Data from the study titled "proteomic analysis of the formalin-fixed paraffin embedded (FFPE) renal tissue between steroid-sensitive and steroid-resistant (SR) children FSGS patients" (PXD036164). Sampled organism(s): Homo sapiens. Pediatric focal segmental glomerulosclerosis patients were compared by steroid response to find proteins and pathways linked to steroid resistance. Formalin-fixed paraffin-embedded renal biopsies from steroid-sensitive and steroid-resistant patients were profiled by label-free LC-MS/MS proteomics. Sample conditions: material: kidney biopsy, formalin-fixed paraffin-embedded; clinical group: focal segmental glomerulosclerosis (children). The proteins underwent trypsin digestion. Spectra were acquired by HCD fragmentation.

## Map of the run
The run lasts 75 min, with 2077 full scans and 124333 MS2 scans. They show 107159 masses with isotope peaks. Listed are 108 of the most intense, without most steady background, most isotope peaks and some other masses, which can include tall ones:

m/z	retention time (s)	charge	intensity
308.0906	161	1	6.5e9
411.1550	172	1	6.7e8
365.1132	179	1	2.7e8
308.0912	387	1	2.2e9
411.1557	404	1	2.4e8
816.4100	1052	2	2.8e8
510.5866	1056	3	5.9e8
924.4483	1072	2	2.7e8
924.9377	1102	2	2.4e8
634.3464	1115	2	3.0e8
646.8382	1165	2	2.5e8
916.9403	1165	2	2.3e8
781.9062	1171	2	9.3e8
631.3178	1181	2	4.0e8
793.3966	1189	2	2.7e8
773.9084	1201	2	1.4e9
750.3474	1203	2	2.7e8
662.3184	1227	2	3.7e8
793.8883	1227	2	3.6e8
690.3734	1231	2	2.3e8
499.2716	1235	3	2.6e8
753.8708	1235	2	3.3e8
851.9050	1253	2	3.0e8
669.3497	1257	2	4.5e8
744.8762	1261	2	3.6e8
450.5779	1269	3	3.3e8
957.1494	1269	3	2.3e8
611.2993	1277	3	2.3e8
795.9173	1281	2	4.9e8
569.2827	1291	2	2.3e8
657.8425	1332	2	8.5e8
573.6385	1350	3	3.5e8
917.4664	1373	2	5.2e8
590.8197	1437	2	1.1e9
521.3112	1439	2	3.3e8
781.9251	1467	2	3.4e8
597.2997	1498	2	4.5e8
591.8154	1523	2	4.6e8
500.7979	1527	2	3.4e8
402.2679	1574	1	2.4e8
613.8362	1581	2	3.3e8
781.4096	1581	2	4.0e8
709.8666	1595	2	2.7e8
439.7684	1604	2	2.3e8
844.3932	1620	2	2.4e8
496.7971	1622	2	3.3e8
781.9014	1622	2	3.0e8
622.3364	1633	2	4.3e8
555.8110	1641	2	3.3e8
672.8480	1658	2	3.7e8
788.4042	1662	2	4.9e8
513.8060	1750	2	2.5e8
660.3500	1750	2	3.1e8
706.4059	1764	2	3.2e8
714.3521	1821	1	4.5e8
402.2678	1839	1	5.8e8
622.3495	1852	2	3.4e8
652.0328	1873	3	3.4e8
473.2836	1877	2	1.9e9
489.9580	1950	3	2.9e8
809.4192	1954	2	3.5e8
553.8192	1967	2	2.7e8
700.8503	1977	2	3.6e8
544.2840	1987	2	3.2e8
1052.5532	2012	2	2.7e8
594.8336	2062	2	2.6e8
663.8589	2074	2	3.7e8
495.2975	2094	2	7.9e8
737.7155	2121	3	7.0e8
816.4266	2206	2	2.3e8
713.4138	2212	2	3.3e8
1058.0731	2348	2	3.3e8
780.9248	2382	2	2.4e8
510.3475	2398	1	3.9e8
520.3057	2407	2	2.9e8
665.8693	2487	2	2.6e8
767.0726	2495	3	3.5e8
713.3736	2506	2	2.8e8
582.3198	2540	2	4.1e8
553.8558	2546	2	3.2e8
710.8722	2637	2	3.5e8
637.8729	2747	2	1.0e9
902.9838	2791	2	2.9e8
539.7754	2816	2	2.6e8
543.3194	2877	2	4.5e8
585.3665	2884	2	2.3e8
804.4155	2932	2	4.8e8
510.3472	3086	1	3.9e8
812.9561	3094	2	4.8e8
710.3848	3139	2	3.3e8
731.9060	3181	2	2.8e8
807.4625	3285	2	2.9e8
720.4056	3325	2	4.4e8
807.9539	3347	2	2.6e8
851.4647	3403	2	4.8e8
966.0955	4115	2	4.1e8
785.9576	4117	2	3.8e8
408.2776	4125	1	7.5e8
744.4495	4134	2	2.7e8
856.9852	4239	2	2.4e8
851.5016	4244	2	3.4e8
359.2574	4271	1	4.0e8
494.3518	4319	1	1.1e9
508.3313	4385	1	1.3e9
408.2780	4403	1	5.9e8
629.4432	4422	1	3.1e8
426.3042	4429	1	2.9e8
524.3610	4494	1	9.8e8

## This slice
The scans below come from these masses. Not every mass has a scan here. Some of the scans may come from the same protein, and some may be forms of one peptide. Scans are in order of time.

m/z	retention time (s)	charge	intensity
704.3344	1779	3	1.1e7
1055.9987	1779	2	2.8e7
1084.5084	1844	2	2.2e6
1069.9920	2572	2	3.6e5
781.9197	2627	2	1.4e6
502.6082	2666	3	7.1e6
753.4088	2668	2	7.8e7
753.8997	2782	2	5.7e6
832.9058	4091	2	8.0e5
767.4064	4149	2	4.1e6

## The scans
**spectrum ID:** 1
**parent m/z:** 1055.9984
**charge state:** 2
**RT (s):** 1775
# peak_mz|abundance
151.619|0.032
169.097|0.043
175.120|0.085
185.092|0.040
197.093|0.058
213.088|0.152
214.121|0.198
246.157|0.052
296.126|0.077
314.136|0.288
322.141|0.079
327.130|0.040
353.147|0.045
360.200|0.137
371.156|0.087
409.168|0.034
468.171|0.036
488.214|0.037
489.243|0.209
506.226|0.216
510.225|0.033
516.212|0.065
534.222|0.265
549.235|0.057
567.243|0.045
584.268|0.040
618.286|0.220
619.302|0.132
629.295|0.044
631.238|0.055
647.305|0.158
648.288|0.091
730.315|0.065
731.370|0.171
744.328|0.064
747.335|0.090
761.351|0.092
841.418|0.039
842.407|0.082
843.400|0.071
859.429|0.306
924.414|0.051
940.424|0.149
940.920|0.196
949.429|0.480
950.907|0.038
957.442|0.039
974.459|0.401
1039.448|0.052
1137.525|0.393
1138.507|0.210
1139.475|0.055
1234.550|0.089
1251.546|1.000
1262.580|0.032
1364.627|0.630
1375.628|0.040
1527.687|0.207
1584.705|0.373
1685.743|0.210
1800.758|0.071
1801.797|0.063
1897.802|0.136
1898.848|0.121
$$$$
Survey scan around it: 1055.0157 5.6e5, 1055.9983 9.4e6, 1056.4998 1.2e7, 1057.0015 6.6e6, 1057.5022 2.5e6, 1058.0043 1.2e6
Assigned peaks: [(175.120, "y1"), (185.092, "int. PD-28"), (197.093, "b2-17"), (213.088, "int. PD"), (214.121, "b2"), (246.157, "y2"), (296.126, "int. PDT-18"), (314.136, "int. PDT"), (322.141, "int. TGY"), (327.130, "int. NPD"), (360.200, "y3"), (371.156, "int. PDTG"), (409.168, "b4-17"), (489.243, "y4"), (506.226, "int. INYD"), (510.225, "b5-17"), (534.222, "int. PDTGY"), (567.243, "b6-17"), (584.268, "b6"), (618.286, "y5"), (647.305, "int. PDTGYI"), (730.315, "b7-17"), (731.370, "y6"), (747.335, "b7"), (841.418, "y7-18"), (842.407, "b8-18"), (843.400, "y14^2+"), (859.429, "y7"), (940.424, "y16-18^2+"), (940.920, "y16-17^2+"), (949.429, "y16^2+"), (957.442, "b9-17"), (974.459, "b9"), (1137.525, "b10"), (1234.550, "b11-18"), (1251.546, "y10"), (1364.627, "y11"), (1527.687, "y12"), (1584.705, "y13")]
Peptide matches:
#1 VNPDTGYINYDQLEENAR, confident, 99%
From: Serine hydroxymethyltransferase, cytosolic (SHMT1, P34896)

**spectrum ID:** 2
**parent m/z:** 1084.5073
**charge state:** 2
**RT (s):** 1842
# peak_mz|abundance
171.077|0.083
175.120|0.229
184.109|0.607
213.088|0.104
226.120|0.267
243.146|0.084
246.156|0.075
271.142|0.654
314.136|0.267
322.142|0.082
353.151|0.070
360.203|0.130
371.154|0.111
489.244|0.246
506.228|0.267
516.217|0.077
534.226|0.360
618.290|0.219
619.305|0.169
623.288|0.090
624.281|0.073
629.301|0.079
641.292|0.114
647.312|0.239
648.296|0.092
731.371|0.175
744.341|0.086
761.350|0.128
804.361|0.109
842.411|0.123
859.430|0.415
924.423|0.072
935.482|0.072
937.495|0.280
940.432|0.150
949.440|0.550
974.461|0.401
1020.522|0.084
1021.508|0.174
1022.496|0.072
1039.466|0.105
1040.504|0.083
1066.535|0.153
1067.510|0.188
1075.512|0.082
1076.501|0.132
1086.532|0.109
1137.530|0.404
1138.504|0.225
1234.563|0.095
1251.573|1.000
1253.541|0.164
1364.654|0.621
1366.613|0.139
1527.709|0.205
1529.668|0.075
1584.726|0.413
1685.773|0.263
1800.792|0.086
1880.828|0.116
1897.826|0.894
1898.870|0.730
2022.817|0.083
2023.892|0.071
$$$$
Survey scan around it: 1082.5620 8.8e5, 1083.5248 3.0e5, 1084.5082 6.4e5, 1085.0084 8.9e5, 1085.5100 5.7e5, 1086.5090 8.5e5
Compared with scan 1, the neutral mass is about 57.02 Da heavier. Recurring here: scan 1's y5, y6, y7, y10, y11, y12, y13 and y16^2+. Moved by the same mass: that scan's b2 to 271.142, b6 to 641.292, b7 to 804.361.
Assigned peaks: [(175.120, "y1"), (213.088, "int. PD"), (243.146, "a2"), (246.156, "y2"), (271.142, "b2"), (314.136, "int. PDT"), (322.142, "int. TGY"), (360.203, "y3"), (489.244, "y4"), (506.228, "int. INYD"), (534.226, "int. PDTGY"), (618.290, "y5"), (623.288, "b6-18"), (641.292, "b6"), (731.371, "y6"), (804.361, "b7"), (842.411, "y7-17"), (859.430, "y7"), (940.432, "y16-18^2+"), (949.440, "y16^2+"), (974.461, "y8"), (1075.512, "precursor-18^2+"), (1137.530, "y9"), (1251.573, "y10"), (1364.654, "y11"), (1527.709, "y12"), (1584.726, "y13"), (1685.773, "y14"), (1800.792, "y15"), (1880.828, "y16-17"), (1897.826, "y16")]
Peptide matches:
#1 [+57.0215]-VNPDTGYINYDQLEENAR, possible, 60%
#2 other, possible, 40%
From: Serine hydroxymethyltransferase, cytosolic (SHMT1, P34896), if the peptide is right

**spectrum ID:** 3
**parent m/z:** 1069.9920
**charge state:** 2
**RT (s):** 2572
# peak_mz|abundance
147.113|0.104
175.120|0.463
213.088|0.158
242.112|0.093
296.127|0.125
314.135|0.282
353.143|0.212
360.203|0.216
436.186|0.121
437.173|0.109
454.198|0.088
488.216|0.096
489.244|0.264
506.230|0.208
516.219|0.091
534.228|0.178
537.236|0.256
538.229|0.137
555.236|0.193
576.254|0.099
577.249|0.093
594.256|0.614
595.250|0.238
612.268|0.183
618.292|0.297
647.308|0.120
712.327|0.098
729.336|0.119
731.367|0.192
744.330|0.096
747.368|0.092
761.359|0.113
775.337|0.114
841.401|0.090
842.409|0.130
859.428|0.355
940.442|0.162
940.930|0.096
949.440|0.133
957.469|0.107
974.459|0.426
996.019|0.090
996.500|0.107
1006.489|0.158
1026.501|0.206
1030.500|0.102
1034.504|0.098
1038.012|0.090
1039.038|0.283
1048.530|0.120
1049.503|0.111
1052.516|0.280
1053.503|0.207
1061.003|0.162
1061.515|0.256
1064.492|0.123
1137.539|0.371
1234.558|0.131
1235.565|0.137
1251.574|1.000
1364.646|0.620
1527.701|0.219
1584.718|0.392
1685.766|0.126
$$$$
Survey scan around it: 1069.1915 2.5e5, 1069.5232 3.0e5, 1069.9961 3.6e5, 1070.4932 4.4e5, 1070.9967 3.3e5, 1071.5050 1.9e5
Against scan 1, this peptide measures about 27.99 Da heavier. The peaks in common include scan 1's y4, y5, y6, y7, y11, y12, y13 and y16^2+. Moved by the same mass: scan 1's b2 to 242.112, b6 to 612.268, b7 to 775.337.
Assigned peaks: [(175.120, "y1"), (213.088, "int. PD"), (242.112, "b2"), (296.127, "int. PDT-18"), (314.135, "int. PDT"), (360.203, "y3"), (436.186, "b4-18"), (437.173, "b4-17"), (454.198, "b4"), (489.244, "y4"), (506.230, "int. INYD"), (537.236, "b5-18"), (555.236, "b5"), (594.256, "b6-18"), (595.250, "b6-17"), (612.268, "b6"), (618.292, "y5"), (647.308, "int. PDTGYI"), (731.367, "y6"), (775.337, "b7"), (841.401, "y7-18"), (842.409, "y7-17"), (859.428, "y7"), (940.442, "y16-18^2+"), (940.930, "y16-17^2+"), (949.440, "y16^2+"), (974.459, "y8"), (1061.003, "precursor-18^2+"), (1137.539, "y9"), (1234.558, "y10-17"), (1235.565, "y10-17 isotope"), (1251.574, "y10"), (1364.646, "y11"), (1527.701, "y12"), (1584.718, "y13"), (1685.766, "y14")]
Peptide matches:
#1 [+27.9949]-VNPDTGYINYDQLEENAR, likely, 80%
#2 other, unlikely, 20%
From: Serine hydroxymethyltransferase, cytosolic (SHMT1, P34896), if the peptide is right

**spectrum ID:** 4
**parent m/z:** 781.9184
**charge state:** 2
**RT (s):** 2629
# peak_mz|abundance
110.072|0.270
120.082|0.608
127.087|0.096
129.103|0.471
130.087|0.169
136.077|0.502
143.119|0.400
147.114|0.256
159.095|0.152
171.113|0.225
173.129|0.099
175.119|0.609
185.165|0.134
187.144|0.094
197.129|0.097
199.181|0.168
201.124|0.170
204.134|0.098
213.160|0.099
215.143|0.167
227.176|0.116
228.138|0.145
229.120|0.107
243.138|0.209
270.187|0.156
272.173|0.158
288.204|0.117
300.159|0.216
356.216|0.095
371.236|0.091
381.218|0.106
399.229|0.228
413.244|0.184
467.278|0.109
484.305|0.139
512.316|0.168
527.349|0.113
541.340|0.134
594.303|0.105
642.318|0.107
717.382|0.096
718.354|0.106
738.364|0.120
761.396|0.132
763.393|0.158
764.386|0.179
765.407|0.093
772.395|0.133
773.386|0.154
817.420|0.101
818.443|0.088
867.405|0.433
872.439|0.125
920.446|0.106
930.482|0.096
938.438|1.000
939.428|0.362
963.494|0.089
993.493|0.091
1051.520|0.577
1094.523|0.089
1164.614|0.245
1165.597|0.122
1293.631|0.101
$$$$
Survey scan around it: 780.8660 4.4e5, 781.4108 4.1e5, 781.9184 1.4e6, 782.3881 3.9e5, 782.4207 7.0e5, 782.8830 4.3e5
Assigned peaks: [(120.082, "immonium F"), (129.103, "a2"), (175.119, "y1"), (270.187, "b3"), (300.159, "int. GLE"), (381.218, "b4-18"), (399.229, "b4"), (413.244, "int. GLEL"), (512.316, "b5"), (594.303, "y5"), (773.386, "precursor-17^2+"), (867.405, "y7"), (938.438, "y8"), (1051.520, "y9"), (1164.614, "y10"), (1293.631, "y11")]
Peptide matches:
#1 VGLELIASE[+57.0215]NFASR, likely, 75%
#2 other, unlikely, 25%
From: Serine hydroxymethyltransferase, cytosolic (SHMT1, P34896), if the peptide is right

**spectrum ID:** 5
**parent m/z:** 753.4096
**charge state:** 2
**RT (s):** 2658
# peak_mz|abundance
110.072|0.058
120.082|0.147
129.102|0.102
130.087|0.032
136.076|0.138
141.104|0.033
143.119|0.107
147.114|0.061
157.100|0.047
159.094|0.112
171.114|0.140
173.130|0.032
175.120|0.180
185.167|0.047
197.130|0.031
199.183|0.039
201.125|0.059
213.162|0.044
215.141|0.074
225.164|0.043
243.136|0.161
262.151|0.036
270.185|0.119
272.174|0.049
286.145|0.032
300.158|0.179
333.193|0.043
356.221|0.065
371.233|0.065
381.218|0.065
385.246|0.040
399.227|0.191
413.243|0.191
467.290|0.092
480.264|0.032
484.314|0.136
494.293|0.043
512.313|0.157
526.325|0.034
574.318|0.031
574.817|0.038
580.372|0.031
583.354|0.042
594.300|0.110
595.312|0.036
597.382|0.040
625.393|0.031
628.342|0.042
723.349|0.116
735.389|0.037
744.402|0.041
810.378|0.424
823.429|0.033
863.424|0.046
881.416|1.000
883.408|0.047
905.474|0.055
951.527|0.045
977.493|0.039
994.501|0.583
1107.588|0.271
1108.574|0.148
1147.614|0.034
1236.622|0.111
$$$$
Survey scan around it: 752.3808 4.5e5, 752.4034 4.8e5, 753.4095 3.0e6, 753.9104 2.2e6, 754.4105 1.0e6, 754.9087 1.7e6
Assigned peaks: [(120.082, "immonium F"), (129.102, "a2"), (143.119, "int. GL-28"), (157.100, "b2"), (171.114, "int. GL"), (175.120, "y1"), (215.141, "int. LE-28"), (243.136, "int. LE"), (262.151, "y2"), (270.185, "b3"), (300.158, "int. GLE"), (333.193, "y3"), (356.221, "int. LEL"), (371.233, "a4"), (381.218, "b4-18"), (385.246, "int. LIAS"), (399.227, "b4"), (413.243, "int. GLEL"), (480.264, "y4"), (484.314, "a5"), (494.293, "b5-18"), (512.313, "b5"), (594.300, "y5"), (625.393, "b6"), (723.349, "y6"), (744.402, "precursor-18^2+"), (810.378, "y7"), (863.424, "y8-18"), (881.416, "y8"), (977.493, "y9-17"), (994.501, "y9"), (1107.588, "y10"), (1236.622, "y11")]
Peptide matches:
#1 VGLELIASENFASR, confident, 99%
From: Serine hydroxymethyltransferase, cytosolic (SHMT1, P34896)

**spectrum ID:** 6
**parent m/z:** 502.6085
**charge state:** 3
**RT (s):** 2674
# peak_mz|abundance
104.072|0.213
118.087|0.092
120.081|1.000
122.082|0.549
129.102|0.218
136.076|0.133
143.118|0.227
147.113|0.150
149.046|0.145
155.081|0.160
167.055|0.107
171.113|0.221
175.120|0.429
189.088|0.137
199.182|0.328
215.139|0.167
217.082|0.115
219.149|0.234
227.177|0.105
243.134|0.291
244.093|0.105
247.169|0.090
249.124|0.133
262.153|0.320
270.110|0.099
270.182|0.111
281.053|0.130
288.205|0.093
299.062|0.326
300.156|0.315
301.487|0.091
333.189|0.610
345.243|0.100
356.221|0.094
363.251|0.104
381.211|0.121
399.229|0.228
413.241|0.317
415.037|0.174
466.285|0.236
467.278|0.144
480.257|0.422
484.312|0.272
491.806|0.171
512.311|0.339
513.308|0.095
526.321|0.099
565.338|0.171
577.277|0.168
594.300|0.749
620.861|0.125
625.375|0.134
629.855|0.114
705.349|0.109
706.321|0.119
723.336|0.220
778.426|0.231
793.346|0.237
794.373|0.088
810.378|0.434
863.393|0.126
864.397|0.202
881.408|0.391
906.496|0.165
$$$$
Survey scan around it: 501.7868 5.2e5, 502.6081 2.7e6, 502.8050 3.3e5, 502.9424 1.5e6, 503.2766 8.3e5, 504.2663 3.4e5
The same neutral mass as scan 5, at another charge and at about the same time. The peaks in common include that scan's y1, y2, y3, y4, y5, y6, y7 and y8.
Assigned peaks: [(120.081, "immonium F"), (129.102, "a2"), (143.118, "int. GL-28"), (171.113, "int. GL"), (175.120, "y1"), (189.088, "int. SE-28"), (199.182, "int. LI-28"), (215.139, "int. LE-28"), (217.082, "int. SE"), (227.177, "int. LI"), (243.134, "int. LE"), (244.093, "int. EN"), (262.153, "y2"), (270.182, "b3"), (300.156, "int. GLE"), (333.189, "y3"), (356.221, "int. LEL"), (381.211, "b4-18"), (399.229, "b4"), (413.241, "int. GLEL"), (480.257, "y4"), (484.312, "a5"), (512.311, "b5"), (577.277, "y5-17"), (594.300, "y5"), (706.321, "y6-17"), (723.336, "y6"), (793.346, "y7-17"), (810.378, "y7"), (863.393, "y8-18"), (864.397, "y8-17"), (881.408, "y8")]
Peptide matches:
#1 VGLELIASENFASR, confident, 99%
From: Serine hydroxymethyltransferase, cytosolic (SHMT1, P34896)

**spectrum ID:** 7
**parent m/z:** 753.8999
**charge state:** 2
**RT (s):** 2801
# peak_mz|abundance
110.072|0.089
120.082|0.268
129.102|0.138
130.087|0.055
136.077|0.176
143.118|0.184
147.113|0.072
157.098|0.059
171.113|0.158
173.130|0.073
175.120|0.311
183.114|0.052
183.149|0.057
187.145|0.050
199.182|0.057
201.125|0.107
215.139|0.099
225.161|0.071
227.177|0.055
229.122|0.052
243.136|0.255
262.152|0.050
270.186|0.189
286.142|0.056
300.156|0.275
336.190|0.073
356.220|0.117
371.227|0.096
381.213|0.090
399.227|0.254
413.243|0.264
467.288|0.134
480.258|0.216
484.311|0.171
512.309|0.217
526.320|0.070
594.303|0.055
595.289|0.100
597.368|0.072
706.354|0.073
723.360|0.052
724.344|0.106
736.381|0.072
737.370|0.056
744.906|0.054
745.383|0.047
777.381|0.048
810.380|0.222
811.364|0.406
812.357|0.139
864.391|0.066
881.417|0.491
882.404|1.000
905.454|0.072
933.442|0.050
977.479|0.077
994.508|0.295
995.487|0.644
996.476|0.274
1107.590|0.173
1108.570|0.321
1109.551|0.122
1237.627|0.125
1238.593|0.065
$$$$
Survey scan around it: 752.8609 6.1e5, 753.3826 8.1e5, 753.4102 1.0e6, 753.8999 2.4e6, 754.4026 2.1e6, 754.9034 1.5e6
Compared with scan 5, this peptide measures about 0.98 Da heavier. Shared peaks include scan 5's b2, b3, b4, b5, y1, y2 and y4. Moved by the same mass: scan 5's y5 to 595.289, y7 to 811.364, y8 to 882.404, y9 to 995.487, y10 to 1108.570.
Assigned peaks: [(120.082, "immonium F"), (129.102, "a2"), (143.118, "int. GL-28"), (157.098, "b2"), (171.113, "int. GL"), (175.120, "y1"), (199.182, "int. LI-28"), (215.139, "int. LE-28"), (227.177, "int. LI"), (243.136, "int. LE"), (262.152, "y2"), (270.186, "b3"), (300.156, "int. GLE"), (356.220, "int. LEL"), (381.213, "b4-18"), (399.227, "b4"), (413.243, "int. GLEL"), (480.258, "y4"), (512.309, "b5"), (595.289, "y5"), (745.383, "precursor-17^2+"), (811.364, "y7"), (864.391, "y8-18"), (882.404, "y8"), (977.479, "y9-18"), (995.487, "y9"), (1108.570, "y10"), (1237.627, "y11")]
Peptide matches:
#1 VGLELIASEN[+0.9840]FASR, probable, 95%
From: Serine hydroxymethyltransferase, cytosolic (SHMT1, P34896)

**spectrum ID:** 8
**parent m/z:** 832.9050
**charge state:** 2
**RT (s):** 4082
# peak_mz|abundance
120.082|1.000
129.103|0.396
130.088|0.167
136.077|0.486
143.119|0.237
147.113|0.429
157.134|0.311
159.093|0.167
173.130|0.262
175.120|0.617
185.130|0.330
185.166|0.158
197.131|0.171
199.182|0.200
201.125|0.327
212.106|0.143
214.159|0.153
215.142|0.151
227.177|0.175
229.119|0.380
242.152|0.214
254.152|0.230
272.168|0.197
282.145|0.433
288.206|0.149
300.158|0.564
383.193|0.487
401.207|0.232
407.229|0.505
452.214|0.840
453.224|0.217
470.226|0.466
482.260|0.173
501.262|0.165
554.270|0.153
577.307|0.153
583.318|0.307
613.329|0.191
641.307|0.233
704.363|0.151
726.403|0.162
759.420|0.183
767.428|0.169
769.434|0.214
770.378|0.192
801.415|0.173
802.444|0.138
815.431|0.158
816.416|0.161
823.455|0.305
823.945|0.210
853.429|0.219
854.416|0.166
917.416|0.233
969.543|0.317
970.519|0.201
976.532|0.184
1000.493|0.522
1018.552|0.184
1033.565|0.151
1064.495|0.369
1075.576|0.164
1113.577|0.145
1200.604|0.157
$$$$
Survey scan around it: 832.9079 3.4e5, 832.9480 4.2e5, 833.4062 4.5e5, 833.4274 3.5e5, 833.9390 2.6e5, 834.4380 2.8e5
Assigned peaks: [(120.082, "immonium F"), (129.103, "y1-18"), (130.088, "y1-17"), (136.077, "immonium Y"), (147.113, "y1"), (201.125, "a2"), (229.119, "b2"), (272.168, "a3"), (282.145, "b3-18"), (300.158, "b3"), (383.193, "b4-18"), (401.207, "b4"), (407.229, "y3"), (470.226, "b5-18"), (554.270, "y4"), (577.307, "y5-64"), (583.318, "b6-18"), (641.307, "y5"), (917.416, "y7"), (1000.493, "y8-64"), (1064.495, "y8"), (1113.577, "y9-64"), (1200.604, "y10-64")]
Peptide matches:
#1 [+27.9949]-ISATSIFFESM[+15.9949]PYK, probable, 90%
From: Serine hydroxymethyltransferase, cytosolic (SHMT1, P34896) (or a close relative)

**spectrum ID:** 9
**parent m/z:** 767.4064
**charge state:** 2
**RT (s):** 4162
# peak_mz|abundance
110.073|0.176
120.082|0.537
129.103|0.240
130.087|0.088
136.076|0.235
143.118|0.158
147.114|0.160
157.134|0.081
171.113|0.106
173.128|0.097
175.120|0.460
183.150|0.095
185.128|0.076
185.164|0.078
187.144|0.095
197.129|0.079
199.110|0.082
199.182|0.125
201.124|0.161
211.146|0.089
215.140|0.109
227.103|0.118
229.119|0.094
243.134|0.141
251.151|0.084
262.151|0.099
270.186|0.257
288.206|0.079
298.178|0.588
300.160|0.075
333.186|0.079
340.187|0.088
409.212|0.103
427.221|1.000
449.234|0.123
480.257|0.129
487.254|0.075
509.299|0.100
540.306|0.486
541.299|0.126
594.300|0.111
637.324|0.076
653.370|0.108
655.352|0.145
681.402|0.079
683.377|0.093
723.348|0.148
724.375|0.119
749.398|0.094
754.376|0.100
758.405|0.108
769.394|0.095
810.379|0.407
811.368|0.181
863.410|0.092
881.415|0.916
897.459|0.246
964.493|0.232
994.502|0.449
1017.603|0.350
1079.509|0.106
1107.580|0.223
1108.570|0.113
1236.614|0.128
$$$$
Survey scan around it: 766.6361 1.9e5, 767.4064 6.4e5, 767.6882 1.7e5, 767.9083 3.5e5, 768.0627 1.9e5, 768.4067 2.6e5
Against scan 5, this peptide measures about 27.99 Da heavier. Recurring here: scan 5's y4, y5, y6, y7, y8, y9, y10 and y11. Shifted by that mass: that scan's b3 to 298.178, b4 to 427.221, b5 to 540.306.
Assigned peaks: [(120.082, "immonium F"), (143.118, "int. GL-28"), (157.134, "int. IA-28"), (171.113, "int. GL"), (175.120, "y1"), (185.128, "int. IA"), (215.140, "int. LE-28"), (243.134, "int. LE"), (262.151, "y2"), (270.186, "a3"), (298.178, "b3"), (333.186, "y3"), (409.212, "b4-18"), (427.221, "b4"), (480.257, "y4"), (540.306, "b5"), (594.300, "y5"), (723.348, "y6"), (758.405, "precursor-18^2+"), (810.379, "y7"), (863.410, "y8-18"), (881.415, "y8"), (994.502, "y9"), (1107.580, "y10"), (1236.614, "y11")]
Peptide matches:
#1 [+27.9949]-VGLELIASENFASR, probable, 90%
From: Serine hydroxymethyltransferase, cytosolic (SHMT1, P34896)

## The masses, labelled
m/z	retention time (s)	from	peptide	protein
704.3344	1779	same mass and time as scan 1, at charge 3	VNPDTGYINYDQLEENAR	SHMT1
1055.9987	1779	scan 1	VNPDTGYINYDQLEENAR	SHMT1
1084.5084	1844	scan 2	[+57.0215]-VNPDTGYINYDQLEENAR (uncertain)	SHMT1, if the peptide is right
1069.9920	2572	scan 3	[+27.9949]-VNPDTGYINYDQLEENAR (uncertain)	SHMT1, if the peptide is right
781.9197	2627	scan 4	VGLELIASE[+57.0215]NFASR (uncertain)	SHMT1, if the peptide is right
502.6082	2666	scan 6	VGLELIASENFASR	SHMT1
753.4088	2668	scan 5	VGLELIASENFASR	SHMT1
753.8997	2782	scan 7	VGLELIASEN[+0.9840]FASR	SHMT1
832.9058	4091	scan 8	[+27.9949]-ISATSIFFESM[+15.9949]PYK	SHMT1 (or a close relative)
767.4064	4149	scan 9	[+27.9949]-VGLELIASENFASR	SHMT1

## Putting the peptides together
- Scans 1, 5, 6, 7, 8 and 9: 3 peptides of Serine hydroxymethyltransferase, cytosolic (SHMT1, P34896). These scans cover residues 46-59 and 160-191 of its 483 residues. 1 of the peptides could also come from a close relative. Scans 2, 3 and 4 may belong here too.